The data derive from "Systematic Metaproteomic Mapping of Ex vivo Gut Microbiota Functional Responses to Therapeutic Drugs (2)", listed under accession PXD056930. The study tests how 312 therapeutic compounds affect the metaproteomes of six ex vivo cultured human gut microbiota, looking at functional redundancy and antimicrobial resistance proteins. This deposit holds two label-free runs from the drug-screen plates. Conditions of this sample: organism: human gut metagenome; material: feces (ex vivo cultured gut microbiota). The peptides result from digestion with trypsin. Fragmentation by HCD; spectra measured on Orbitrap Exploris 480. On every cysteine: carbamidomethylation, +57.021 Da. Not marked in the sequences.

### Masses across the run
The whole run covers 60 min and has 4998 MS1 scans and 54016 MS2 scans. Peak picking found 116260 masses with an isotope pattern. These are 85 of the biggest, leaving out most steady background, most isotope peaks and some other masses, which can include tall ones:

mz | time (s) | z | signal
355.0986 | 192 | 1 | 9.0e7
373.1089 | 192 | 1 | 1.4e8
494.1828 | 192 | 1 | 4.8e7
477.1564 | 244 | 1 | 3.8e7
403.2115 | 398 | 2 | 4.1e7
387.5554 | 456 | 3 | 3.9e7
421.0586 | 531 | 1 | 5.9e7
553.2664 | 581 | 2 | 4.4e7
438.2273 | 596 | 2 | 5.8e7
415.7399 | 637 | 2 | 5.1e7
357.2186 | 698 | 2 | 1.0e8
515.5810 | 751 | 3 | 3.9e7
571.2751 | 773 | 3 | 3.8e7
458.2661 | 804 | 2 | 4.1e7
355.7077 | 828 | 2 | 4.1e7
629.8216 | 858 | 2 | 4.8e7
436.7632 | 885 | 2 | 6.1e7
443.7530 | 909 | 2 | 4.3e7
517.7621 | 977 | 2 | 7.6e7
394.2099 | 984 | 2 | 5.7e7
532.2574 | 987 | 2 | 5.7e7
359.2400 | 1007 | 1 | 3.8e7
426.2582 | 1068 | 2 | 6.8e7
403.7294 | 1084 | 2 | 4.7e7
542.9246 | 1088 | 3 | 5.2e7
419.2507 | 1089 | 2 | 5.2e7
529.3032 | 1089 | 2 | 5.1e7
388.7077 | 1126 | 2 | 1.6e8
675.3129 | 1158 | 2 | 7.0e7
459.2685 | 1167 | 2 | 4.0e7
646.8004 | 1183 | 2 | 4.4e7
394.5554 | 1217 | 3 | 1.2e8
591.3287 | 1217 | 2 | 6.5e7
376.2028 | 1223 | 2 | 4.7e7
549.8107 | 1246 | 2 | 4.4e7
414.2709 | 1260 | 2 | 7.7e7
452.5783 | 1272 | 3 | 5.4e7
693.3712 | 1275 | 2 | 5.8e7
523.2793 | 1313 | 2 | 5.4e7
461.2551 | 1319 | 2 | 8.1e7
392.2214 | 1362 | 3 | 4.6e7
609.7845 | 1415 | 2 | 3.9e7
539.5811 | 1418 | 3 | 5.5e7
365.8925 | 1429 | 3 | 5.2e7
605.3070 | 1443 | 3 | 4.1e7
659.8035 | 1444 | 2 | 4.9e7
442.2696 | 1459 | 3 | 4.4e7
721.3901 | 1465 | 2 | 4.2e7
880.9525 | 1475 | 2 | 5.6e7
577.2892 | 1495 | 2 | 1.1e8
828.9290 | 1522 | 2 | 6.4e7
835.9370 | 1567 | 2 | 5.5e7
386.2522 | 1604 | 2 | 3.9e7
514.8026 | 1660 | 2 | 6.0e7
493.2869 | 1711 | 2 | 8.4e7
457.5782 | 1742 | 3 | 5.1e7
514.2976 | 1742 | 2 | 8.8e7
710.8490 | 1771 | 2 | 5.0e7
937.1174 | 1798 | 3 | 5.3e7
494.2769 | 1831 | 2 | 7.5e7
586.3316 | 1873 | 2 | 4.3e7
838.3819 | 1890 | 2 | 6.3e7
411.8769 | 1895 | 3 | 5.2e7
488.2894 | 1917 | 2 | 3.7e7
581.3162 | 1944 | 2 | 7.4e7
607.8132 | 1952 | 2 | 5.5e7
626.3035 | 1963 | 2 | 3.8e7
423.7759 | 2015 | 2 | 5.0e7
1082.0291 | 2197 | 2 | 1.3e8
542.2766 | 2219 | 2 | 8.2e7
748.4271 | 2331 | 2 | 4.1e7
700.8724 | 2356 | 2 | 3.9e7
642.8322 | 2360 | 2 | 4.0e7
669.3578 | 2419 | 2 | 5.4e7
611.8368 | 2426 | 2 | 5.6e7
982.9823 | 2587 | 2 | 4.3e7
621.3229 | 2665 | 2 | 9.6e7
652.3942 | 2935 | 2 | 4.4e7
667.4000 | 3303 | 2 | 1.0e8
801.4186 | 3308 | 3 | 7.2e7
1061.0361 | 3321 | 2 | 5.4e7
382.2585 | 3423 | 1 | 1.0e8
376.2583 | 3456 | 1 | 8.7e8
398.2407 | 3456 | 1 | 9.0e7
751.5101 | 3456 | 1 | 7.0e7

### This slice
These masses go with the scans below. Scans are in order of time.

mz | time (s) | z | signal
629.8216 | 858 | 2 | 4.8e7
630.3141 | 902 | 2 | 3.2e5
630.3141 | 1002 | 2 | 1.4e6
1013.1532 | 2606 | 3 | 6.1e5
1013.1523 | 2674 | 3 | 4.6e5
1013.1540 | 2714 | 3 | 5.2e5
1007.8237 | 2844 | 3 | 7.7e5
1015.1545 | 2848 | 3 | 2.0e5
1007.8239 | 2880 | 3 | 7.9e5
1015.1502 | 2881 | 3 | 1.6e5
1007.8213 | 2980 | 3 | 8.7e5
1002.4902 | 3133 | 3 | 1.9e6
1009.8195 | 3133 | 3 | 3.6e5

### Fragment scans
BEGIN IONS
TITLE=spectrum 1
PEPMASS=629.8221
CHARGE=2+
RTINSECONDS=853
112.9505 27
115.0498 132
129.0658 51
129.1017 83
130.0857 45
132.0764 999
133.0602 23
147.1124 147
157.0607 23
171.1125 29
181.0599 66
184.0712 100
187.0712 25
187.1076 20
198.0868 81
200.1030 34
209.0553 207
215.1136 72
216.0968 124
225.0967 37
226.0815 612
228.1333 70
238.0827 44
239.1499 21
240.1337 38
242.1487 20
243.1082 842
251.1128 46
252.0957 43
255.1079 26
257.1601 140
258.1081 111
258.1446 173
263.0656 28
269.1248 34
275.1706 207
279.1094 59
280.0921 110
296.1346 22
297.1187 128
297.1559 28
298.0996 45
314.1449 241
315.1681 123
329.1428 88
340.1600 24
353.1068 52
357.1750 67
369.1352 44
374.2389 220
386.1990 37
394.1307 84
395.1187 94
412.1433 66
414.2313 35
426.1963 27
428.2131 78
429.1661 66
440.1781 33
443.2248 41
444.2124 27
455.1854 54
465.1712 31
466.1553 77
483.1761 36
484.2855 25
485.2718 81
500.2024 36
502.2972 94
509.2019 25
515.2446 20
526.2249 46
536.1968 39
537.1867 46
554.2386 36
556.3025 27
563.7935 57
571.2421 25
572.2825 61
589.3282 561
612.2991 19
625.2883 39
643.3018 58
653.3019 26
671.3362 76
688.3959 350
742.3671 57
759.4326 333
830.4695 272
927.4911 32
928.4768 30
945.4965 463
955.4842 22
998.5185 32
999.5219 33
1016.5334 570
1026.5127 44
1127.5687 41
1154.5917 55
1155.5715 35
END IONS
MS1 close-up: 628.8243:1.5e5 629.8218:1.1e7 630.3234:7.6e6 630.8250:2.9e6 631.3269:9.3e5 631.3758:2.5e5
Fragment ions: 147.1124 [y1], 275.1706 [y2], 374.2389 [y3], 502.2972 [y4], 589.3282 [y5], 688.3959 [y6], 759.4326 [y7], 830.4695 [y8], 945.4965 [y9], 1016.5334 [y10], 243.1082 [b2], 314.1449 [b3], 571.2421 [b6], 129.1017 [y1-H2O], 130.0857 [y1-NH3], 257.1601 [y2-H2O], 258.1446 [y2-NH3], 484.2855 [y4-H2O], 485.2718 [y4-NH3], 927.4911 [y9-H2O], 928.4768 [y9-NH3], 998.5185 [y10-H2O], 1127.5687 [y11-NH3], 563.7935 [y11-H2O^2+], 225.0967 [b2-H2O], 226.0815 [b2-NH3], 296.1346 [b3-H2O], 297.1187 [b3-NH3], 412.1433 [b4-NH3], 215.1136 [a2], 171.1125 [internal-AV], 187.0712 [internal-AD], 187.1076 [internal-VS], 198.0868 [internal-SQ-H2O], 200.1030 [internal-QA], 216.0968 [internal-SQ], 228.1333 [internal-QV], 242.1487 [internal-AAV], 258.1081 [internal-ADA], 329.1428 [internal-ADAA], 357.1750 [internal-DAAV], 386.1990 [internal-AVSQ], 414.2313 [internal-VSQV], 443.2248 [internal-SQVQ], 999.5219 [y10-H2O isotope]
Candidate: NQADAAVSQVQK
Probability correct: 99%

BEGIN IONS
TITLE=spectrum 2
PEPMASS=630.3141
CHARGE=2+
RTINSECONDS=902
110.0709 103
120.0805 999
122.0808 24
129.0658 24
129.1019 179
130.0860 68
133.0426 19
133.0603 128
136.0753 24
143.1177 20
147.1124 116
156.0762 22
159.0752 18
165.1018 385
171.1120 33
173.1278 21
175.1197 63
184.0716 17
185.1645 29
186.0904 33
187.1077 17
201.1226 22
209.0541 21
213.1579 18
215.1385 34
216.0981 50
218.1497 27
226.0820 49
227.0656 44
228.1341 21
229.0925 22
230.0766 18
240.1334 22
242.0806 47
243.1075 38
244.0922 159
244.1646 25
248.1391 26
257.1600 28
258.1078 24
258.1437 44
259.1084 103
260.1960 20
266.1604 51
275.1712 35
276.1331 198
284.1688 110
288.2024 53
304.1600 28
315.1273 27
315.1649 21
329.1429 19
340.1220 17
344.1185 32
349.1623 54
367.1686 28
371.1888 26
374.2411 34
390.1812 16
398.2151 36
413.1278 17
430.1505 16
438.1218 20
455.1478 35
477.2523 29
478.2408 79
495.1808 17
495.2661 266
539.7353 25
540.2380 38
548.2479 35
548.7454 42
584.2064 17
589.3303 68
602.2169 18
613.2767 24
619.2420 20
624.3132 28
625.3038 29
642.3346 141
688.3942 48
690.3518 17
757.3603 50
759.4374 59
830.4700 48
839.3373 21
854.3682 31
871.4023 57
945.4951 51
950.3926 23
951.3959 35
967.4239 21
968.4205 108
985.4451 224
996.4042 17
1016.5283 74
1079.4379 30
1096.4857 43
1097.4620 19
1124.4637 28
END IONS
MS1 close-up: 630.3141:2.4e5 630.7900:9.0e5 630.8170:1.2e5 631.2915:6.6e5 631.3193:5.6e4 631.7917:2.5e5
Relative to scan 1, this peptide measures about 0.98 Da heavier. The peaks in common include scan 1's y2, y3, y5, y6, y7, y8, y9 and y10. Moved by the same mass: scan 1's b2 to 244.0922, b3 to 315.1273.
Fragment ions: 147.1124 [y1], 275.1712 [y2], 374.2411 [y3], 589.3303 [y5], 688.3942 [y6], 759.4374 [y7], 830.4700 [y8], 945.4951 [y9], 1016.5283 [y10], 244.0922 [b2], 315.1273 [b3], 430.1505 [b4], 985.4451 [b10], 129.1019 [y1-H2O], 130.0860 [y1-NH3], 257.1600 [y2-H2O], 258.1437 [y2-NH3], 226.0820 [b2-H2O], 227.0656 [b2-NH3], 413.1278 [b4-NH3], 968.4205 [b10-NH3], 1096.4857 [b11-NH3], 216.0981 [a2], 258.1078 [internal-ADA], 315.1649 [internal-VSQ], 329.1429 [internal-ADAA]
Candidate: N(deam)QADAAVSQVQK
Probability correct: 70%
Alternative assignments: NQ(deam)ADAAVSQVQK - 30%

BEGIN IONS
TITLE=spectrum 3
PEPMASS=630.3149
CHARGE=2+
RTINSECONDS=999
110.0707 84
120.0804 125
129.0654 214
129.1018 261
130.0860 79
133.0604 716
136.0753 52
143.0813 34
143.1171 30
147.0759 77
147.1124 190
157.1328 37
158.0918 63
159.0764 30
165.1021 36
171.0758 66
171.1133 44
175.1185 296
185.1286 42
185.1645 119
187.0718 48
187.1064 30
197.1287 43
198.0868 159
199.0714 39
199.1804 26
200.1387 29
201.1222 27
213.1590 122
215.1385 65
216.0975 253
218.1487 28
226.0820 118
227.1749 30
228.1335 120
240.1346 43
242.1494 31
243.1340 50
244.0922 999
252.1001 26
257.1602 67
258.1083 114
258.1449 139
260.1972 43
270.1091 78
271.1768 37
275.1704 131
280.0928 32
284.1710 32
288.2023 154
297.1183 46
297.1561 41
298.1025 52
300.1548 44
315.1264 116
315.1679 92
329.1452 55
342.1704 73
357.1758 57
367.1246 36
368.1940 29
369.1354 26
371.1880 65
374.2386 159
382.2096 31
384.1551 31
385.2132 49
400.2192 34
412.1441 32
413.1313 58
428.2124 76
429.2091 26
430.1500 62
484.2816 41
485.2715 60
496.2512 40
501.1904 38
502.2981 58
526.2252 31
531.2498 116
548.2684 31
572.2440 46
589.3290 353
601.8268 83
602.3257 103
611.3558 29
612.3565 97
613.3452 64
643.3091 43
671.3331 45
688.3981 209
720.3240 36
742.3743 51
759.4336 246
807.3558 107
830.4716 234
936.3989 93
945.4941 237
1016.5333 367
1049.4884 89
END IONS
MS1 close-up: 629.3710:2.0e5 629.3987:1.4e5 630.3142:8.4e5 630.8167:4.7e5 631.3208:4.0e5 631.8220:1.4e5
Against scan 1, this peptide measures about 0.99 Da heavier. The peaks in common include scan 1's y3, y4, y5, y6, y7, y8, y9 and y10. Shifted by that mass: that scan's b2 to 244.0922, b3 to 315.1264.
Fragment ions: 147.1124 [y1], 275.1704 [y2], 374.2386 [y3], 502.2981 [y4], 589.3290 [y5], 688.3981 [y6], 759.4336 [y7], 830.4716 [y8], 945.4941 [y9], 1016.5333 [y10], 244.0922 [b2], 315.1264 [b3], 501.1904 [b5], 129.1018 [y1-H2O], 130.0860 [y1-NH3], 257.1602 [y2-H2O], 258.1449 [y2-NH3], 485.2715 [y4-NH3], 226.0820 [b2-H2O], 297.1183 [b3-H2O], 298.1025 [b3-NH3], 412.1441 [b4-H2O], 413.1313 [b4-NH3], 216.0975 [a2], 143.0813 [internal-AA], 143.1171 [internal-AV-CO], 159.0764 [internal-AD-CO], 171.1133 [internal-AV], 187.0718 [internal-AD], 187.1064 [internal-VS], 200.1387 [internal-QV-CO], 228.1335 [internal-QV], 242.1494 [internal-AAV], 258.1083 [internal-ADA], 297.1561 [internal-VSQ-H2O], 315.1679 [internal-VSQ], 329.1452 [internal-ADAA], 357.1758 [internal-DAAV]
Candidate: N(deam)QADAAVSQVQK
Probability correct: 85%
Alternative assignments: NQ(deam)ADAAVSQVQK - 15%

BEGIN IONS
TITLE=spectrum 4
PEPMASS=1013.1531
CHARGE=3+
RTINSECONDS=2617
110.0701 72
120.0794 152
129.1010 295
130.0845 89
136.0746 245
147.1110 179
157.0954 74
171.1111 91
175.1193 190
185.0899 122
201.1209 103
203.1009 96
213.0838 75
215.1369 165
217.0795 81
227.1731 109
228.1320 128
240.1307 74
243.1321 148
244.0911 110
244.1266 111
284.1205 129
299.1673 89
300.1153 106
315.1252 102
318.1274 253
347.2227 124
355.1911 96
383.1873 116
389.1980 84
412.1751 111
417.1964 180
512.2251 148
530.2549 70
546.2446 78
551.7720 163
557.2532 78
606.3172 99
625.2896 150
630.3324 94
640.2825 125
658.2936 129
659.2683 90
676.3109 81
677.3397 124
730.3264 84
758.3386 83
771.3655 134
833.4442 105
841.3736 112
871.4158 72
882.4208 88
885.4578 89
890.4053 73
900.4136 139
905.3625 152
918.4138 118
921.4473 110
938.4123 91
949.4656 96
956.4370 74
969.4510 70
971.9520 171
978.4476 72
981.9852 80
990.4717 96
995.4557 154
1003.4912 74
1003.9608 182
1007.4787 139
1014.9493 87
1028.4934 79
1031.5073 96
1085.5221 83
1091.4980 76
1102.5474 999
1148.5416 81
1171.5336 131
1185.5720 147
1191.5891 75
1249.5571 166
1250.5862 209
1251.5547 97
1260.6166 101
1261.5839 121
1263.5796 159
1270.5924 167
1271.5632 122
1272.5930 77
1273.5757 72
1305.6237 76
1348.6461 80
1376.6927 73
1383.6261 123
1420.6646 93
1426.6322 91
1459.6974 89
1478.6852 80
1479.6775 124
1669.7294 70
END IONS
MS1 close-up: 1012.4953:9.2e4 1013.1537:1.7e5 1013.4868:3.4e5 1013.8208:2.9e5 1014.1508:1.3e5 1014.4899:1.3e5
Fragment ions: 147.1110 [y1], 347.2227 [y3], 606.3172 [y5], 833.4442 [y7], 1102.5474 [y10], 551.7720 [y10^2+], 1249.5571 [y11], 625.2896 [y11^2+], 1348.6461 [y12], 1003.9608 [y18^2+], 1260.6166 [y23^2+], 203.1009 [b2], 318.1274 [b3], 417.1964 [b4], 676.3109 [b7], 918.4138 [b9], 1031.5073 [b10], 129.1010 [y1-H2O], 130.0845 [y1-NH3], 1085.5221 [y10-NH3], 1478.6852 [y13-NH3], 882.4208 [y16-NH3^2+], 971.9520 [y18-CH4SO^2+], 995.4557 [y18-NH3^2+], 1459.6974 [y27-H2O^2+], 185.0899 [b2-H2O], 300.1153 [b3-H2O], 557.2532 [b6-H2O], 658.2936 [b7-H2O], 771.3655 [b8-H2O], 900.4136 [b9-H2O], 389.1980 [a4], 1007.4787 [p-NH3^3+], 284.1205 [internal-PEG], 383.1873 [internal-PEGV], 659.2683 [internal-PEGVEM(ox)], 1479.6775 [y13-NH3 isotope]
Candidate: TTDVTGTIELPEGVEM(ox)VM(ox)PGDNIQMTVK
Probability correct: 90%

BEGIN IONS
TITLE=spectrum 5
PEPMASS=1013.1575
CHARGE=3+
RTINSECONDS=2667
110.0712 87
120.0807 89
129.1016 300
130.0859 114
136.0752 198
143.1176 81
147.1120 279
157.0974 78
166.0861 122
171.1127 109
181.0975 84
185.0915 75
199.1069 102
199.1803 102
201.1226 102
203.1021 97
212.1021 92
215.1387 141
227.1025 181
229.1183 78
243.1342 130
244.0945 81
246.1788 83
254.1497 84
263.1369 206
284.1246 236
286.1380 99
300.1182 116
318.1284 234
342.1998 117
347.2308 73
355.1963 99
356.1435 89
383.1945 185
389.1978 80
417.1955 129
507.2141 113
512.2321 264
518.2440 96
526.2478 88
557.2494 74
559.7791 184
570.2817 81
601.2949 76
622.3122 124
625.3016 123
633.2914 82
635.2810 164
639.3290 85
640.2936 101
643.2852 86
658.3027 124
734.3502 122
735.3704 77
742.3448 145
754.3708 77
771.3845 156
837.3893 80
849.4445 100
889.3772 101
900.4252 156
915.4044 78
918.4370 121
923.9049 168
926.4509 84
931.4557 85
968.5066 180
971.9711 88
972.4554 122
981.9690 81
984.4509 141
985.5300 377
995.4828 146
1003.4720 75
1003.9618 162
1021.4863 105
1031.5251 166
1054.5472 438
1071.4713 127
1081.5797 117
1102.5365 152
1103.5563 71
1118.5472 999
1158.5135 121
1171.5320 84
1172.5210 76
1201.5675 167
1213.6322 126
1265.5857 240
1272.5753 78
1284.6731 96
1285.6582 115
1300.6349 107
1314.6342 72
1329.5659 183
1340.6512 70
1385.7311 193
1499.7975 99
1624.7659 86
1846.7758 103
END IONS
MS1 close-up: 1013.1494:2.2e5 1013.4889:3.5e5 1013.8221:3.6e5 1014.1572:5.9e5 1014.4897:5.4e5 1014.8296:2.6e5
The same precursor as scan 4. A modification may sit on another residue here, which would move the fragments between the two sites. Shared peaks include that scan's b2, b3, b4, b10, y1, y3 and y18^2+.
Fragment ions: 147.1120 [y1], 246.1788 [y2], 347.2308 [y3], 622.3122 [y5], 849.4445 [y7], 1021.4863 [y9], 1118.5472 [y10], 559.7791 [y10^2+], 1265.5857 [y11], 633.2914 [y11^2+], 1003.9618 [y18^2+], 203.1021 [b2], 318.1284 [b3], 417.1955 [b4], 518.2440 [b5], 918.4370 [b9], 1031.5251 [b10], 1314.6342 [b13], 129.1016 [y1-H2O], 130.0859 [y1-NH3], 1003.4720 [y9-H2O], 1054.5472 [y10-CH4SO], 601.2949 [y11-CH4SO^2+], 185.0915 [b2-H2O], 300.1182 [b3-H2O], 557.2494 [b6-H2O], 658.3027 [b7-H2O], 771.3845 [b8-H2O], 900.4252 [b9-H2O], 284.1246 [internal-PEG], 286.1380 [internal-EGV], 512.2321 [internal-PEGVE]
Candidate: TTDVTGTIELPEGVEMVM(ox)PGDNIQM(ox)TVK
Probability correct: 99%
Probable second peptide in the scan: LGPEEITADIPNVGEAALSK, charge 2, m/z 1012.53; its peaks: 171.1127 [b2], 526.2478 [b5], 639.3290 [b6], 985.5300 [y10], 1213.6322 [y12], 1284.6731 [y13], 1385.7311 [y14]

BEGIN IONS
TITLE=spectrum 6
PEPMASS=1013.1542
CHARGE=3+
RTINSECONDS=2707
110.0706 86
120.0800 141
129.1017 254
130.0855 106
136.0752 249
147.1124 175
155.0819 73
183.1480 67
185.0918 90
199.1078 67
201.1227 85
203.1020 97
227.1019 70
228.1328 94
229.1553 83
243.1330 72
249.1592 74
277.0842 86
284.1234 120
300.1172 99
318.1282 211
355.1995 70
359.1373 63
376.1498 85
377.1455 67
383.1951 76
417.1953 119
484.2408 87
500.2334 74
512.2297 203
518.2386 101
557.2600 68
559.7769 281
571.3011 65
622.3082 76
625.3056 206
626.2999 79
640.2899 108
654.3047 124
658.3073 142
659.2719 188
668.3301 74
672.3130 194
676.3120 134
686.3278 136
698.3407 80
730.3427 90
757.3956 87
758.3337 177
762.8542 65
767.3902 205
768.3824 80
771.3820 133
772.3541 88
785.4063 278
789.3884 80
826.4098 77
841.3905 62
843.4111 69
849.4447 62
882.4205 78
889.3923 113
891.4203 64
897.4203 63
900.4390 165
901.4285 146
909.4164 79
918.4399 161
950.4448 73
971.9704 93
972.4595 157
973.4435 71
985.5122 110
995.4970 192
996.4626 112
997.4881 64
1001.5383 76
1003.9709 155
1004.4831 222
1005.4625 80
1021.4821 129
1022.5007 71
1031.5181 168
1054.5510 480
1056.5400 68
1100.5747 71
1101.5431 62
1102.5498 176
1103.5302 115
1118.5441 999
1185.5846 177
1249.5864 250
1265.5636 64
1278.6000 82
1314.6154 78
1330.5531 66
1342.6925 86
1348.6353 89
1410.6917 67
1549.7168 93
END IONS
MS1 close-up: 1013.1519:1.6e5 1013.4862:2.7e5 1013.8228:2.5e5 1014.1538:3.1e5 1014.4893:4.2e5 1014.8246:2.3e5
The same precursor as scan 4, but 2 min later. A modification may sit on another residue here, which would move the fragments between the two sites. The peaks in common include that scan's b2, b3, b4, b7, b10, y1, y12 and y18^2+.
Fragment ions: 147.1124 [y1], 849.4447 [y7], 1021.4821 [y9], 1118.5441 [y10], 559.7769 [y10^2+], 1249.5864 [y11], 625.3056 [y11^2+], 1348.6353 [y12], 1003.9709 [y18^2+], 203.1020 [b2], 318.1282 [b3], 417.1953 [b4], 518.2386 [b5], 676.3120 [b7], 789.3884 [b8], 918.4399 [b9], 1031.5181 [b10], 129.1017 [y1-H2O], 130.0855 [y1-NH3], 229.1553 [y2-NH3], 1054.5510 [y10-CH4SO], 1185.5846 [y11-CH4SO], 185.0918 [b2-H2O], 300.1172 [b3-H2O], 500.2334 [b5-H2O], 557.2600 [b6-H2O], 658.3073 [b7-H2O], 771.3820 [b8-H2O], 900.4390 [b9-H2O], 284.1234 [internal-PEG], 359.1373 [internal-QM(ox)T-H2O], 376.1498 [internal-VEM(ox)], 377.1455 [internal-QM(ox)T], 512.2297 [internal-PEGVE], 659.2719 [internal-PEGVEM(ox)]
Candidate: TTDVTGTIELPEGVEM(ox)VMPGDNIQM(ox)TVK
Probability correct: 98%

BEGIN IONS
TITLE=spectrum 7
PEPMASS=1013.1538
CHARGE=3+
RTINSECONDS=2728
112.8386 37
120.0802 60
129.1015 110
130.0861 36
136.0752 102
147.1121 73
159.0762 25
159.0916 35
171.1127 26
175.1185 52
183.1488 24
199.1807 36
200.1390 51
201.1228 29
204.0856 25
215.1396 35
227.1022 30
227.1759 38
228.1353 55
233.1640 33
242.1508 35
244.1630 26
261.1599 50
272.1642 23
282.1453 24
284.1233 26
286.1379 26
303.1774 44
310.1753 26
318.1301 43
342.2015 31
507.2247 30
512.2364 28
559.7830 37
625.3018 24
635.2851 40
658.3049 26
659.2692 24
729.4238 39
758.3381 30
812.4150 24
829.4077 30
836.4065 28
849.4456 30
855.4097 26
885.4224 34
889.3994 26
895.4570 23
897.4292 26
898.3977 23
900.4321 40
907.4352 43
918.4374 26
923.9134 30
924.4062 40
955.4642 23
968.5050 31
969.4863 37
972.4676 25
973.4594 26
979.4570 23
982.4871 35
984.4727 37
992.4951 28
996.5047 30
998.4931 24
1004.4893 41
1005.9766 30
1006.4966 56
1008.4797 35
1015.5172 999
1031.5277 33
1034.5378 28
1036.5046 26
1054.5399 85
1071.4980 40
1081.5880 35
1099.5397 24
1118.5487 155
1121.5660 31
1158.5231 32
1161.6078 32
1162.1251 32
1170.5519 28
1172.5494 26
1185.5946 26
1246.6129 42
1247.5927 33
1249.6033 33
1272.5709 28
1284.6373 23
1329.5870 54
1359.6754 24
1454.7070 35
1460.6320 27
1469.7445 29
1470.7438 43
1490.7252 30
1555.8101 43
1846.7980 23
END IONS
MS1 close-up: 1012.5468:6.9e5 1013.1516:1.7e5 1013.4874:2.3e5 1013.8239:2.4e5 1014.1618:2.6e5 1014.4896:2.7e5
The same precursor as scan 6 and at about the same time. Recurring here: that scan's b9, b10, y1, y7, y10, y10^2+, y11 and y11^2+.
Fragment ions: 147.1121 [y1], 849.4456 [y7], 1118.5487 [y10], 559.7830 [y10^2+], 1249.6033 [y11], 625.3018 [y11^2+], 318.1301 [b3], 918.4374 [b9], 1031.5277 [b10], 129.1015 [y1-H2O], 130.0861 [y1-NH3], 1004.4893 [y9-NH3], 1185.5946 [y11-CH4SO], 1172.5494 [y21-H2O^2+], 658.3049 [b7-H2O], 900.4321 [b9-H2O]
Candidate: TTDVTGTIELPEGVEM(ox)VMPGDNIQM(ox)TVK
Probability correct: 85%
Alternative assignments: TTDVTGTIELPEGVEMVM(ox)PGDNIQM(ox)TVK - 5%

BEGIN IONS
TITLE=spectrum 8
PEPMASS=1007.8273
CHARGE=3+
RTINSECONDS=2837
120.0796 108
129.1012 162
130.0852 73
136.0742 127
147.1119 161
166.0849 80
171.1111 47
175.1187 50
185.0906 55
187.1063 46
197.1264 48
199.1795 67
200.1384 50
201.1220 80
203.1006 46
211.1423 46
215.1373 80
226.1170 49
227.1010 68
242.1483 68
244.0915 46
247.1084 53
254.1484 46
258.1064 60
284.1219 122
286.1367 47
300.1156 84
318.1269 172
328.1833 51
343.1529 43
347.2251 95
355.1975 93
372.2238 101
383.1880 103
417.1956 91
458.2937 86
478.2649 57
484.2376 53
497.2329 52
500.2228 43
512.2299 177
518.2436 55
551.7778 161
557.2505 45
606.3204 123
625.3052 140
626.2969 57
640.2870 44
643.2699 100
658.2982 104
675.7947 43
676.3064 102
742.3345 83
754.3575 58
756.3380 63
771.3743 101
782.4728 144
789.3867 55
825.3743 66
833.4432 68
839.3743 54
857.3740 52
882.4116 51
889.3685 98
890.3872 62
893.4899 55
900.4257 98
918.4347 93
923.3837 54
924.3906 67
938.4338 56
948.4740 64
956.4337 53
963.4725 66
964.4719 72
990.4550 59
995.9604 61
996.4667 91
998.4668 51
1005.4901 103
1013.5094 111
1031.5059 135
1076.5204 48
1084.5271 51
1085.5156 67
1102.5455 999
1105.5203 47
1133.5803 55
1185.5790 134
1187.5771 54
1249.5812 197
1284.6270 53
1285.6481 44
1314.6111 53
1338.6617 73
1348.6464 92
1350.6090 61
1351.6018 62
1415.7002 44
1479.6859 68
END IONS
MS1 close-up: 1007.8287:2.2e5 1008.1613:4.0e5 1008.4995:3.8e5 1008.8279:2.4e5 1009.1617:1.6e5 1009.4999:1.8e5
Relative to scan 4, this peptide measures about 15.98 Da lighter. The peaks in common include that scan's y1, y3, y5, y7, y10, y10^2+, y11 and y12. Shifted by that mass, divided by the ion's charge: scan 4's y18^2+ to 995.9604.
Fragment ions: 147.1119 [y1], 347.2251 [y3], 478.2649 [y4], 606.3204 [y5], 833.4432 [y7], 948.4740 [y8], 1005.4901 [y9], 1102.5455 [y10], 551.7778 [y10^2+], 1249.5812 [y11], 1348.6464 [y12], 1479.6859 [y13], 995.9604 [y18^2+], 203.1006 [b2], 318.1269 [b3], 417.1956 [b4], 518.2436 [b5], 676.3064 [b7], 789.3867 [b8], 918.4347 [b9], 1031.5059 [b10], 1314.6111 [b13], 129.1012 [y1-H2O], 130.0852 [y1-NH3], 1084.5271 [y10-H2O], 1085.5156 [y10-NH3], 1185.5790 [y11-CH4SO], 938.4338 [y17-H2O^2+], 185.0906 [b2-H2O], 300.1156 [b3-H2O], 500.2228 [b5-H2O], 557.2505 [b6-H2O], 658.2982 [b7-H2O], 771.3743 [b8-H2O], 900.4257 [b9-H2O], 1013.5094 [b10-H2O], 197.1264 [internal-TI-H2O], 201.1220 [internal-VT], 211.1423 [internal-LP], 215.1373 [internal-TI], 227.1010 [internal-PE], 242.1483 [internal-IQ], 247.1084 [internal-VM(ox)], 284.1219 [internal-PEG], 286.1367 [internal-EGV], 383.1880 [internal-PEGV], 497.2329 [internal-PGDNI], 512.2299 [internal-PEGVE], 643.2699 [internal-PEGVEM], 996.4667 [y18^2+ isotope]
Candidate: TTDVTGTIELPEGVEMVM(ox)PGDNIQMTVK
Probability correct: 90%

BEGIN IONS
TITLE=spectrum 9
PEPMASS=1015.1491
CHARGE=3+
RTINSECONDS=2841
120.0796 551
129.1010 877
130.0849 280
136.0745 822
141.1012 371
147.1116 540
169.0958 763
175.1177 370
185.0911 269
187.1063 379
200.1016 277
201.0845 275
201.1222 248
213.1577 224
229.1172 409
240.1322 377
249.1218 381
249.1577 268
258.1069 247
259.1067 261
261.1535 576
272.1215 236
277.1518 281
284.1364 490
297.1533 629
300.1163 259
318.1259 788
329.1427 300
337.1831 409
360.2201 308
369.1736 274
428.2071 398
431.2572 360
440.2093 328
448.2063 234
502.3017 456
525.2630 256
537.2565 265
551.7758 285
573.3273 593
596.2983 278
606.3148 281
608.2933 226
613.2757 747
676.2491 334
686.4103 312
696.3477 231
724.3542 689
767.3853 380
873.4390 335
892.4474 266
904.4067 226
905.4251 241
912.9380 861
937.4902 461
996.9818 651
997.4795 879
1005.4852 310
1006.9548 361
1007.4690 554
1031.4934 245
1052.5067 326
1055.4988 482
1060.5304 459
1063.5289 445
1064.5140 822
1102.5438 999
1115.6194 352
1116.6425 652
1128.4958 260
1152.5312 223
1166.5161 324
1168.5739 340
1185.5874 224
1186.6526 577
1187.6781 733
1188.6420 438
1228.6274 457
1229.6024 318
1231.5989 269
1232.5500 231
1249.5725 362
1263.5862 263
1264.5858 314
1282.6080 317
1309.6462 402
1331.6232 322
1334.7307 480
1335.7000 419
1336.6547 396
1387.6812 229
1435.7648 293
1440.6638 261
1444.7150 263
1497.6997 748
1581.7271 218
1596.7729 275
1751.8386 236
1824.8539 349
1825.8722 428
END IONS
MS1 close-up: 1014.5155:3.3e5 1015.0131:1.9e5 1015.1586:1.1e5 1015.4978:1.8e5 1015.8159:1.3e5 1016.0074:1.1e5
Fragment ions: 147.1116 [y1], 606.3148 [y5], 1005.4852 [y9], 1102.5438 [y10], 551.7758 [y10^2+], 1249.5725 [y11], 1006.9548 [y18^2+], 1263.5862 [y23^2+], 318.1259 [b3], 129.1010 [y1-H2O], 130.0849 [y1-NH3], 1185.5874 [y11-CH4SO], 1232.5500 [y11-NH3], 1331.6232 [y12-NH3], 185.0911 [b2-H2O], 300.1163 [b3-H2O]
Candidate: TTDVTGTIELPEGVEMVM(ox)PGDNIQMTVK with a sodium ion in place of a proton (+21.982 Da) (unlocalised)
Probability correct: 40%
Alternative assignments: anything else - 60%

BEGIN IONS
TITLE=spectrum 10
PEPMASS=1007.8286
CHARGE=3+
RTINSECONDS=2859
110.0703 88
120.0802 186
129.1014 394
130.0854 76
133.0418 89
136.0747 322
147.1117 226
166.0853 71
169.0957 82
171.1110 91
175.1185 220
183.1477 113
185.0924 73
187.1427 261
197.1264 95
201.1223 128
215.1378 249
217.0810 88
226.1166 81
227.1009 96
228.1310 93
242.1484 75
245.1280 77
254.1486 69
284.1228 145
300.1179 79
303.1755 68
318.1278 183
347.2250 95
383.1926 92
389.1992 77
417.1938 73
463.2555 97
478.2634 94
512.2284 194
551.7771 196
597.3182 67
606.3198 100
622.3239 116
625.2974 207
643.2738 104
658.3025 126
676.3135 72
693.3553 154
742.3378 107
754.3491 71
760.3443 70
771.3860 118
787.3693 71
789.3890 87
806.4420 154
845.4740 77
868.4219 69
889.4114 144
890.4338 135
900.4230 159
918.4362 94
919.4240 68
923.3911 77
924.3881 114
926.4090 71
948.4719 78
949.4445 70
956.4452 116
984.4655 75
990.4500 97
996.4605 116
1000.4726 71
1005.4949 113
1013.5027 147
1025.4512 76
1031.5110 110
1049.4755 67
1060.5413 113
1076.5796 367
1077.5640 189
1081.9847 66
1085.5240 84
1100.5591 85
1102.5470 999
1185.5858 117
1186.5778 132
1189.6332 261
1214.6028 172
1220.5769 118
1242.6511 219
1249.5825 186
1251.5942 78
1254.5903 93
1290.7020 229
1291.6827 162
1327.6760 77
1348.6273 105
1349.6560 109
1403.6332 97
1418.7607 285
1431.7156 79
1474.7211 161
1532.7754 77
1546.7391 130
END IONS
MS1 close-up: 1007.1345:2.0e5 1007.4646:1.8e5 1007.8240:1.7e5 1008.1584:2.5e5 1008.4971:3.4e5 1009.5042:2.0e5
Same precursor as scan 8 and at about the same time. The peaks in common include scan 8's y4, y5, y8, y9, y10, y10^2+, y11 and y12.
Fragment ions: 147.1117 [y1], 347.2250 [y3], 478.2634 [y4], 606.3198 [y5], 948.4719 [y8], 1005.4949 [y9], 1102.5470 [y10], 551.7771 [y10^2+], 1249.5825 [y11], 625.2974 [y11^2+], 1348.6273 [y12], 318.1278 [b3], 417.1938 [b4], 676.3135 [b7], 789.3890 [b8], 918.4362 [b9], 1031.5110 [b10], 129.1014 [y1-H2O], 130.0854 [y1-NH3], 1085.5240 [y10-NH3], 1185.5858 [y11-CH4SO], 185.0924 [b2-H2O], 300.1179 [b3-H2O], 658.3025 [b7-H2O], 771.3860 [b8-H2O], 900.4230 [b9-H2O], 1013.5027 [b10-H2O], 389.1992 [a4], 890.4338 [a9], 284.1228 [internal-PEG], 383.1926 [internal-PEGV], 512.2284 [internal-PEGVE], 643.2738 [internal-PEGVEM]
Candidate: TTDVTGTIELPEGVEMVM(ox)PGDNIQMTVK
Probability correct: 90%

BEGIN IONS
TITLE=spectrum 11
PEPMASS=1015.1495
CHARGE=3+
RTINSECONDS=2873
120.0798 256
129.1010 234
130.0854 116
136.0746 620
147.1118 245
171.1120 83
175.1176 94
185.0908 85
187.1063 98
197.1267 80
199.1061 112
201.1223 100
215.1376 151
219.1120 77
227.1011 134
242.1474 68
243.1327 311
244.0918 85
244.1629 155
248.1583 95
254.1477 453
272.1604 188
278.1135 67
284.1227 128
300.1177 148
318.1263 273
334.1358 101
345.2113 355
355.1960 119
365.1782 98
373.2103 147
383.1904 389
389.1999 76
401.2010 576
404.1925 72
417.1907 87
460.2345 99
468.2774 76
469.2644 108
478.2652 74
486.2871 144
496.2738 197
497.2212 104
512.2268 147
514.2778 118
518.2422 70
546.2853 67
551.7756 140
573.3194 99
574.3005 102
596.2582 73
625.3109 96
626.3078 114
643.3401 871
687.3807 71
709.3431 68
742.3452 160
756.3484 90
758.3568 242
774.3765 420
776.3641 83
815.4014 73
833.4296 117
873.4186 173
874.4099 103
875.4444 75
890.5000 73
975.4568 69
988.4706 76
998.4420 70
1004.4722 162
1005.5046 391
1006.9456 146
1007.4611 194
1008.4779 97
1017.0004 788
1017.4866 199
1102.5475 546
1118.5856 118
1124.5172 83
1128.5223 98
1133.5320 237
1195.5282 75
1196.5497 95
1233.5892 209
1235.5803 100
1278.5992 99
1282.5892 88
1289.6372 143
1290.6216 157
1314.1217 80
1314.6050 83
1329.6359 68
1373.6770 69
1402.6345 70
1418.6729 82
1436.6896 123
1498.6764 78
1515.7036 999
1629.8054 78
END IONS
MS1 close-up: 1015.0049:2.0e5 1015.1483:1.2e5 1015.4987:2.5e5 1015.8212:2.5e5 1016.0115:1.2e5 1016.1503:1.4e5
Fragment ions: 147.1118 [y1], 478.2652 [y4], 1005.5046 [y9], 1102.5475 [y10], 551.7756 [y10^2+], 1233.5892 [y11], 1006.9456 [y18^2+], 1314.1217 [y24^2+], 318.1263 [b3], 417.1907 [b4], 518.2422 [b5], 129.1010 [y1-H2O], 130.0854 [y1-NH3], 988.4706 [y9-NH3], 874.4099 [y16-NH3^2+], 998.4420 [y18-NH3^2+], 185.0908 [b2-H2O], 300.1177 [b3-H2O], 389.1999 [a4]
Candidate: TTDVTGTIELPEGVEM(ox)VMPGDNIQMTVK + a sodium ion in place of a proton (+21.982 Da) (site open)
Probability correct: 40%
Alternative assignments: anything else - 60%

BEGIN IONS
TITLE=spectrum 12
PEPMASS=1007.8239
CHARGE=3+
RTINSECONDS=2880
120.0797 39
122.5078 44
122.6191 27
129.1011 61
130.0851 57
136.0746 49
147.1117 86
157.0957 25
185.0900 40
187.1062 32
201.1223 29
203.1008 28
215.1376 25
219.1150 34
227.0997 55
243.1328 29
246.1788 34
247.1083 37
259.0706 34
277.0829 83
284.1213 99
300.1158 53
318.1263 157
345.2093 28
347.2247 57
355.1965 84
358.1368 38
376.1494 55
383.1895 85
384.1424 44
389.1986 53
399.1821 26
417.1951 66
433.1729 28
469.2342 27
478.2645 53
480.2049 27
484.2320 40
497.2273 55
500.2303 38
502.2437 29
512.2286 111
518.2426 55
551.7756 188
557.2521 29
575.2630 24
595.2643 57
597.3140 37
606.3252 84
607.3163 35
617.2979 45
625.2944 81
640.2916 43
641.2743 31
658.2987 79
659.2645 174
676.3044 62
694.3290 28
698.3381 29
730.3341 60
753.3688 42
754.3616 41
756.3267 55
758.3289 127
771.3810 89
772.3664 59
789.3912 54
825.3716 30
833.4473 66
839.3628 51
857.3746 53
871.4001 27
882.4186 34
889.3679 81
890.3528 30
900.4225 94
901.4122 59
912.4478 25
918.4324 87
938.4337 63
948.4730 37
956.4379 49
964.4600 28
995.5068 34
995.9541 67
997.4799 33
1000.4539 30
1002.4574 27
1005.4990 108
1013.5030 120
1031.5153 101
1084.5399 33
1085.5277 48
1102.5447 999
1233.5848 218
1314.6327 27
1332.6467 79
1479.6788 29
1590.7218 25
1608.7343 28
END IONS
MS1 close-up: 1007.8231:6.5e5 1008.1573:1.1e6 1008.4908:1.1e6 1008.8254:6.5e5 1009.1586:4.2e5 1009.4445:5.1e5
The same precursor as scan 8. A modification may sit on another residue here, which would move the fragments between the two sites. Shared peaks include that scan's y5, y7, y8, y9, y10, y10^2+, y13 and y18^2+.
Fragment ions: 147.1117 [y1], 246.1788 [y2], 347.2247 [y3], 478.2645 [y4], 606.3252 [y5], 833.4473 [y7], 948.4730 [y8], 1005.4990 [y9], 1102.5447 [y10], 551.7756 [y10^2+], 1233.5848 [y11], 617.2979 [y11^2+], 1332.6467 [y12], 1479.6788 [y13], 1608.7343 [y14], 995.9541 [y18^2+], 203.1008 [b2], 318.1263 [b3], 417.1951 [b4], 518.2426 [b5], 575.2630 [b6], 676.3044 [b7], 789.3912 [b8], 918.4324 [b9], 1031.5153 [b10], 1314.6327 [b13], 129.1011 [y1-H2O], 130.0851 [y1-NH3], 1084.5399 [y10-H2O], 1085.5277 [y10-NH3], 1590.7218 [y14-H2O], 938.4337 [y17-H2O^2+], 185.0900 [b2-H2O], 300.1158 [b3-H2O], 399.1821 [b4-H2O], 500.2303 [b5-H2O], 557.2521 [b6-H2O], 658.2987 [b7-H2O], 771.3810 [b8-H2O], 900.4225 [b9-H2O], 1013.5030 [b10-H2O], 389.1986 [a4], 157.0957 [internal-GV], 201.1223 [internal-VT], 215.1376 [internal-TI], 219.1150 [internal-M(ox)V-CO], 227.0997 [internal-PE], 243.1328 [internal-IE], 247.1083 [internal-M(ox)V], 259.0706 [internal-EM(ox)-H2O], 277.0829 [internal-EM(ox)], 284.1213 [internal-PEG], 358.1368 [internal-VEM(ox)-H2O], 376.1494 [internal-VEM(ox)], 383.1895 [internal-PEGV], 433.1729 [internal-GVEM(ox)], 497.2273 [internal-PGDNI], 512.2286 [internal-PEGVE], 659.2645 [internal-PEGVEM(ox)]
Candidate: TTDVTGTIELPEGVEM(ox)VMPGDNIQMTVK
Probability correct: 99%

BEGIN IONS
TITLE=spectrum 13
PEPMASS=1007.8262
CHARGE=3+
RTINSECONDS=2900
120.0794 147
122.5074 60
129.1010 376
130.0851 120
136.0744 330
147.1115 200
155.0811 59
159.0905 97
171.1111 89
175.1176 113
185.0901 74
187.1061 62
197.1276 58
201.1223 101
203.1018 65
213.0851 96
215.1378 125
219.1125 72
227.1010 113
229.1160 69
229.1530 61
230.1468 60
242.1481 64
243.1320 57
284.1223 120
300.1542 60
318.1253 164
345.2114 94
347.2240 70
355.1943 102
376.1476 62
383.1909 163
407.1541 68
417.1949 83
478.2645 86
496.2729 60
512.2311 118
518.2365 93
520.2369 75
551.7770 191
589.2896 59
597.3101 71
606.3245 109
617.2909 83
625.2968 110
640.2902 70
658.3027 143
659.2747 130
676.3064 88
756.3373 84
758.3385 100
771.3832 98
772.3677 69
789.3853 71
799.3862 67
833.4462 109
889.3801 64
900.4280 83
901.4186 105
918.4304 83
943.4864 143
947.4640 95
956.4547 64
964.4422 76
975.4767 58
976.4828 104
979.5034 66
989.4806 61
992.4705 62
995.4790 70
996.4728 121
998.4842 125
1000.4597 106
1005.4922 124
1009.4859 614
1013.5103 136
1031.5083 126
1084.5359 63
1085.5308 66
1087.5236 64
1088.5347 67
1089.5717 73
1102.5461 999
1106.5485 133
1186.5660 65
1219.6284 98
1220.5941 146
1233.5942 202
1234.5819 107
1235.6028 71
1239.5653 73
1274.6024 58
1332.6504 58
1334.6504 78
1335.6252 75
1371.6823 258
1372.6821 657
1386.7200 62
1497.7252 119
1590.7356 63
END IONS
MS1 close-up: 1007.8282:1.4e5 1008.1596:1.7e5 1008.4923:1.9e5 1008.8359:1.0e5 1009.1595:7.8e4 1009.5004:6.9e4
The same precursor as scan 8. A modification may sit on another residue here, which would move the fragments between the two sites. The peaks in common include scan 8's y1, y3, y4, y5, y7, y9, y10 and y10^2+.
Fragment ions: 147.1115 [y1], 347.2240 [y3], 478.2645 [y4], 606.3245 [y5], 833.4462 [y7], 1005.4922 [y9], 1102.5461 [y10], 551.7770 [y10^2+], 1233.5942 [y11], 617.2909 [y11^2+], 1332.6504 [y12], 203.1018 [b2], 318.1253 [b3], 417.1949 [b4], 518.2365 [b5], 676.3064 [b7], 789.3853 [b8], 918.4304 [b9], 1031.5083 [b10], 129.1010 [y1-H2O], 130.0851 [y1-NH3], 229.1530 [y2-NH3], 589.2896 [y5-NH3], 1084.5359 [y10-H2O], 1085.5308 [y10-NH3], 1590.7356 [y14-H2O], 185.0901 [b2-H2O], 658.3027 [b7-H2O], 771.3832 [b8-H2O], 900.4280 [b9-H2O], 1013.5103 [b10-H2O], 284.1223 [internal-PEG], 376.1476 [internal-VEM(ox)], 383.1909 [internal-PEGV], 512.2311 [internal-PEGVE]
Candidate: TTDVTGTIELPEGVEM(ox)VMPGDNIQMTVK
Probability correct: 99%

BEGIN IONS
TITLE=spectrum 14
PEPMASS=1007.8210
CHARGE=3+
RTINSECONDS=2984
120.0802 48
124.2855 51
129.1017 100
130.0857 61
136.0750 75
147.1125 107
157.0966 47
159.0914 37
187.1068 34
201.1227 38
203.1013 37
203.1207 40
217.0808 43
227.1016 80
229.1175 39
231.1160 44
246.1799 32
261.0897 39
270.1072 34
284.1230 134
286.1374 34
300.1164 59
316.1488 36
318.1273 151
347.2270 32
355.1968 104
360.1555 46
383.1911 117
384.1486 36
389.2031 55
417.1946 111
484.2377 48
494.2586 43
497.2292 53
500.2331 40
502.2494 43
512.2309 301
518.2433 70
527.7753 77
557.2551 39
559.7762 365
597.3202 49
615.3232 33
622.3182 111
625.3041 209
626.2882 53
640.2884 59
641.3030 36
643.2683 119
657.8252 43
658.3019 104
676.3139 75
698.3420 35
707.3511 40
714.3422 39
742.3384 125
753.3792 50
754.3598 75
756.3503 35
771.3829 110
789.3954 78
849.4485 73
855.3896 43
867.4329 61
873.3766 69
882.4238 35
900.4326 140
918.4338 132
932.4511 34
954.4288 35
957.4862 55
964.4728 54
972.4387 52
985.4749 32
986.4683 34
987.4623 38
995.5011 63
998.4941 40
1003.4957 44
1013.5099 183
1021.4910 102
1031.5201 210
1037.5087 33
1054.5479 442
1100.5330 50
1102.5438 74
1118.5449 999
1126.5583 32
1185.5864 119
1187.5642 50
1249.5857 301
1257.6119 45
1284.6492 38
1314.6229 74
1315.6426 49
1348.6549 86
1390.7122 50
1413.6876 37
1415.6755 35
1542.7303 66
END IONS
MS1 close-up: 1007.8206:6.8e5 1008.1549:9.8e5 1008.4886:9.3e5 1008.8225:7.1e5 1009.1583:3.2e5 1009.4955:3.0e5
Same precursor as scan 12, but 2 min later. A modification may sit on another residue here, which would move the fragments between the two sites. The peaks in common include that scan's b7, b8, b9, b10, b13, y1, y2 and y3.
Fragment ions: 147.1125 [y1], 246.1799 [y2], 347.2270 [y3], 494.2586 [y4], 622.3182 [y5], 849.4485 [y7], 964.4728 [y8], 1021.4910 [y9], 1118.5449 [y10], 559.7762 [y10^2+], 1249.5857 [y11], 1348.6549 [y12], 203.1013 [b2], 318.1273 [b3], 417.1946 [b4], 518.2433 [b5], 676.3139 [b7], 789.3954 [b8], 918.4338 [b9], 1031.5201 [b10], 1257.6119 [b12], 1314.6229 [b13], 1413.6876 [b14], 1542.7303 [b15], 129.1017 [y1-H2O], 130.0857 [y1-NH3], 502.2494 [y9-H2O^2+], 1054.5479 [y10-CH4SO], 1100.5330 [y10-H2O], 527.7753 [y10-CH4SO^2+], 1185.5864 [y11-CH4SO], 1284.6492 [y12-CH4SO], 300.1164 [b3-H2O], 500.2331 [b5-H2O], 557.2551 [b6-H2O], 658.3019 [b7-H2O], 771.3829 [b8-H2O], 900.4326 [b9-H2O], 1013.5099 [b10-H2O], 389.2031 [a4], 157.0966 [internal-GV], 201.1227 [internal-VT], 203.1207 [internal-MV-CO], 217.0808 [internal-TD], 227.1016 [internal-PE], 229.1175 [internal-VE], 231.1160 [internal-MV], 261.0897 [internal-EM], 270.1072 [internal-PGD], 284.1230 [internal-PEG], 286.1374 [internal-EGV], 316.1488 [internal-TDV], 360.1555 [internal-VEM], 383.1911 [internal-PEGV], 384.1486 [internal-PGDN], 497.2292 [internal-PGDNI], 512.2309 [internal-PEGVE], 643.2683 [internal-PEGVEM]
Candidate: TTDVTGTIELPEGVEMVMPGDNIQM(ox)TVK
Probability correct: 99%

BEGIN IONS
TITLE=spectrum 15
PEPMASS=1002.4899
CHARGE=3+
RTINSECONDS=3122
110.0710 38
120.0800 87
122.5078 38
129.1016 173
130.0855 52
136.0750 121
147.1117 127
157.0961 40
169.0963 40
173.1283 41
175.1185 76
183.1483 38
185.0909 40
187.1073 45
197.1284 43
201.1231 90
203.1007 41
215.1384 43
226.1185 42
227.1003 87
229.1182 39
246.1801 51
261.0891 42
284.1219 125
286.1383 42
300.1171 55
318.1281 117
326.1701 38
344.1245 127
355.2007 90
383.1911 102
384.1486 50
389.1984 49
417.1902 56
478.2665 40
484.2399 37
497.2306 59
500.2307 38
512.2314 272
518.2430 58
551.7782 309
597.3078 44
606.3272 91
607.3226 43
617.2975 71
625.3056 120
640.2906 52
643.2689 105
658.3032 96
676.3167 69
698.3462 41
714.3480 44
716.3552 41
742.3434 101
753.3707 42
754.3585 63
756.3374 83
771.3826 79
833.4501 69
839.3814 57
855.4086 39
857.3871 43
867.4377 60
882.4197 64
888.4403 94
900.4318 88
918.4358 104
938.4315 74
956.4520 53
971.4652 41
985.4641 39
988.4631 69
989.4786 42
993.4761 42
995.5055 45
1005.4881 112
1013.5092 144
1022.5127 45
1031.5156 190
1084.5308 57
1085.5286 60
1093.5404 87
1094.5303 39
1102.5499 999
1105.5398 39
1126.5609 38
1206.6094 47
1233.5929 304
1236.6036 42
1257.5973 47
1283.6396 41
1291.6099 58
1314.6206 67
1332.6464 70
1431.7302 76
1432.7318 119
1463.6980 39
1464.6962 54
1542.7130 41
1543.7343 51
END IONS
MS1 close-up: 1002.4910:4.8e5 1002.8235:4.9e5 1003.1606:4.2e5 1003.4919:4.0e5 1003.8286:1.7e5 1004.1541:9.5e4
Compared with scan 14, this peptide measures about 15.99 Da lighter. The peaks in common include that scan's b4, b5, b7, b9, b10, b13, y1 and y2. Moved by the same mass: scan 14's y4 to 478.2665, y5 to 606.3272, y7 to 833.4501, y9 to 1005.4881, y10 to 1102.5499.
Fragment ions: 147.1117 [y1], 246.1801 [y2], 478.2665 [y4], 606.3272 [y5], 833.4501 [y7], 1005.4881 [y9], 1102.5499 [y10], 551.7782 [y10^2+], 1233.5929 [y11], 617.2975 [y11^2+], 1332.6464 [y12], 1463.6980 [y13], 203.1007 [b2], 318.1281 [b3], 417.1902 [b4], 518.2430 [b5], 676.3167 [b7], 918.4358 [b9], 1031.5156 [b10], 1314.6206 [b13], 129.1016 [y1-H2O], 130.0855 [y1-NH3], 988.4631 [y9-NH3], 1084.5308 [y10-H2O], 1085.5286 [y10-NH3], 185.0909 [b2-H2O], 300.1171 [b3-H2O], 500.2307 [b5-H2O], 658.3032 [b7-H2O], 771.3826 [b8-H2O], 900.4318 [b9-H2O], 1013.5092 [b10-H2O], 389.1984 [a4], 157.0961 [internal-GV], 173.1283 [internal-VT-CO], 197.1284 [internal-TI-H2O], 201.1231 [internal-VT], 215.1384 [internal-TI], 227.1003 [internal-PE], 261.0891 [internal-EM], 284.1219 [internal-PEG], 286.1383 [internal-EGV], 383.1911 [internal-PEGV], 384.1486 [internal-PGDN], 497.2306 [internal-PGDNI], 512.2314 [internal-PEGVE], 643.2689 [internal-PEGVEM], 1464.6962 [y13 isotope]
Candidate: TTDVTGTIELPEGVEMVMPGDNIQMTVK
Probability correct: 99%
Probable second peptide in the scan: EVPMDPQLAEDIYVLDR, charge 2, m/z 1001.99; its peaks: 175.1185 [y1], 229.1182 [b2], 326.1701 [b3], 1022.5127 [y8], 1093.5404 [y9], 1431.7302 [y12]

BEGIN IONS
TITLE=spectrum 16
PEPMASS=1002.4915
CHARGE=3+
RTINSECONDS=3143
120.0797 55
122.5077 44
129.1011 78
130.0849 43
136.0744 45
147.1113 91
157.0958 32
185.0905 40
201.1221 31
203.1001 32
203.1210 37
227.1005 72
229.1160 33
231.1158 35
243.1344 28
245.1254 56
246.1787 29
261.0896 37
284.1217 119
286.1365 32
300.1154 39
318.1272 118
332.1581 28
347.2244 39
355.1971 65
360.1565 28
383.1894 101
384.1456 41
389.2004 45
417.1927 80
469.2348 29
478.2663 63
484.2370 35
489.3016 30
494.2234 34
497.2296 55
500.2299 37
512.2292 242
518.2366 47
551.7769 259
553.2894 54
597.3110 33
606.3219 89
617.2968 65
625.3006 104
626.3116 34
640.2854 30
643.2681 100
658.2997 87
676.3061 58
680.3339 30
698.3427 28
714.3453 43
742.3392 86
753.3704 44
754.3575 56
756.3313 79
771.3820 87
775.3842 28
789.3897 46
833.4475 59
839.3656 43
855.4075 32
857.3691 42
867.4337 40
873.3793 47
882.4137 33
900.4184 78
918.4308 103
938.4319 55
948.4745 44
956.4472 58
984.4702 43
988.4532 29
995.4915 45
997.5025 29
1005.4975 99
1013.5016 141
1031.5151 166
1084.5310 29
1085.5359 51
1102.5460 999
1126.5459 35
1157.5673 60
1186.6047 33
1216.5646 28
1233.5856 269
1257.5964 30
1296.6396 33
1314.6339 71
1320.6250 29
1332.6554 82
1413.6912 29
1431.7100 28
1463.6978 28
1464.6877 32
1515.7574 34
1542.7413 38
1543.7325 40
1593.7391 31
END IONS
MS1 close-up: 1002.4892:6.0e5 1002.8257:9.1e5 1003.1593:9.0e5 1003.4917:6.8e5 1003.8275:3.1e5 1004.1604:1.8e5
Same precursor as scan 15 and at about the same time. The peaks in common include that scan's y7, y9, y10, y10^2+, y11, y11^2+, y12 and y13.
Fragment ions: 147.1113 [y1], 246.1787 [y2], 347.2244 [y3], 478.2663 [y4], 606.3219 [y5], 833.4475 [y7], 948.4745 [y8], 1005.4975 [y9], 1102.5460 [y10], 551.7769 [y10^2+], 1233.5856 [y11], 617.2968 [y11^2+], 1332.6554 [y12], 1463.6978 [y13], 203.1001 [b2], 318.1272 [b3], 417.1927 [b4], 518.2366 [b5], 676.3061 [b7], 789.3897 [b8], 918.4308 [b9], 1031.5151 [b10], 1257.5964 [b12], 1314.6339 [b13], 1413.6912 [b14], 1542.7413 [b15], 129.1011 [y1-H2O], 130.0849 [y1-NH3], 988.4532 [y9-NH3], 1084.5310 [y10-H2O], 1216.5646 [y11-NH3], 185.0905 [b2-H2O], 300.1154 [b3-H2O], 500.2299 [b5-H2O], 658.2997 [b7-H2O], 771.3820 [b8-H2O], 900.4184 [b9-H2O], 1013.5016 [b10-H2O], 389.2004 [a4], 157.0958 [internal-GV], 201.1221 [internal-VT], 203.1210 [internal-MV-CO], 227.1005 [internal-PE], 229.1160 [internal-VE], 231.1158 [internal-MV], 261.0896 [internal-EM], 284.1217 [internal-PEG], 286.1365 [internal-EGV], 332.1581 [internal-MTV], 360.1565 [internal-VEM], 383.1894 [internal-PEGV], 384.1456 [internal-PGDN], 497.2296 [internal-PGDNI], 512.2292 [internal-PEGVE], 643.2681 [internal-PEGVEM], 1543.7325 [b15 isotope]
Candidate: TTDVTGTIELPEGVEMVMPGDNIQMTVK
Probability correct: 99%

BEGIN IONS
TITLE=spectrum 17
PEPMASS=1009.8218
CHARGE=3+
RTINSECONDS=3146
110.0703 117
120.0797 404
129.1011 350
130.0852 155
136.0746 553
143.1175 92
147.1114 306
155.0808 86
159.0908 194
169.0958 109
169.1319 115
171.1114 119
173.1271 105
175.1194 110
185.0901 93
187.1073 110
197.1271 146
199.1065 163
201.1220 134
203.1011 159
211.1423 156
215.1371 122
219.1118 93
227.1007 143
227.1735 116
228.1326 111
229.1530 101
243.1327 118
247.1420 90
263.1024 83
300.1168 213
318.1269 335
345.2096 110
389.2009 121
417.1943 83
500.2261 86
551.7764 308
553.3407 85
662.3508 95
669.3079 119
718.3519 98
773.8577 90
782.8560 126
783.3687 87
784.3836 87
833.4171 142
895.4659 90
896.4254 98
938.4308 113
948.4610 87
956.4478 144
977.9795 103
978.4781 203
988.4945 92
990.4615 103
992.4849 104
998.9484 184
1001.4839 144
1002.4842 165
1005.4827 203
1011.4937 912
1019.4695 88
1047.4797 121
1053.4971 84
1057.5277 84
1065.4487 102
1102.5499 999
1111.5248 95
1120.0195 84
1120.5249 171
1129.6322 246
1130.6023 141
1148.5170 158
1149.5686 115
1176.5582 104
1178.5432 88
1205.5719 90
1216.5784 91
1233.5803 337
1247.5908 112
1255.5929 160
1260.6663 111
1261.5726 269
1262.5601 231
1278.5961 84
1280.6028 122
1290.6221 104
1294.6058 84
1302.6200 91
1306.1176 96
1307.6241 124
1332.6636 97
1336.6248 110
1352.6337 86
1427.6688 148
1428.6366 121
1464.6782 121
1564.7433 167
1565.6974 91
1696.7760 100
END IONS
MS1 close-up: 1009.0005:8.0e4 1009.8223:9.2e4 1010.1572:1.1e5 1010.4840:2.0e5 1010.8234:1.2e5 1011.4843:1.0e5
Fragment ions: 147.1114 [y1], 948.4610 [y8], 1005.4827 [y9], 1102.5499 [y10], 551.7764 [y10^2+], 1233.5803 [y11], 1332.6636 [y12], 998.9484 [y18^2+], 1120.0195 [y20^2+], 1176.5582 [y21^2+], 1255.5929 [y23^2+], 1306.1176 [y24^2+], 203.1011 [b2], 318.1269 [b3], 417.1943 [b4], 1336.6248 [b13], 1564.7433 [b15], 129.1011 [y1-H2O], 130.0852 [y1-NH3], 229.1530 [y2-NH3], 1216.5784 [y11-NH3], 185.0901 [b2-H2O], 300.1168 [b3-H2O], 500.2261 [b5-H2O], 1261.5726 [b12-H2O], 389.2009 [a4], 1120.5249 [y20^2+ isotope]
Candidate: TTDVTGTIELPEGVEMVMPGDNIQMTVK with a sodium ion in place of a proton (+21.982 Da); the site is not settled
Probability correct: 40%
Alternative assignments: anything else - 60%

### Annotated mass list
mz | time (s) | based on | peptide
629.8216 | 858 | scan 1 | NQADAAVSQVQK
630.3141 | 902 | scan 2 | N(deam)QADAAVSQVQK (site uncertain)
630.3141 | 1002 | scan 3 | N(deam)QADAAVSQVQK (site uncertain)
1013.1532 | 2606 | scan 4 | TTDVTGTIELPEGVEM(ox)VM(ox)PGDNIQMTVK
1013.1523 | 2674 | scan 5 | TTDVTGTIELPEGVEMVM(ox)PGDNIQM(ox)TVK
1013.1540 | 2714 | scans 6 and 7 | TTDVTGTIELPEGVEM(ox)VMPGDNIQM(ox)TVK
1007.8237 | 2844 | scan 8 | TTDVTGTIELPEGVEMVM(ox)PGDNIQMTVK
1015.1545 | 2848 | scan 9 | TTDVTGTIELPEGVEMVM(ox)PGDNIQMTVK and a sodium ion in place of a proton (+21.982 Da), position not fixed by the fragments (only a guess)
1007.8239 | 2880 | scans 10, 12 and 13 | TTDVTGTIELPEGVEM(ox)VMPGDNIQMTVK
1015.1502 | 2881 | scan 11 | TTDVTGTIELPEGVEM(ox)VMPGDNIQMTVK with a sodium ion in place of a proton (+21.982 Da) (unlocalised) (only a guess)
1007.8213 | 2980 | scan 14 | TTDVTGTIELPEGVEMVMPGDNIQM(ox)TVK
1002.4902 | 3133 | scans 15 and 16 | TTDVTGTIELPEGVEMVMPGDNIQMTVK
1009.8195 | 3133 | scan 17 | TTDVTGTIELPEGVEMVMPGDNIQMTVK, carrying a sodium ion in place of a proton (+21.982 Da) at an undetermined site (only a guess)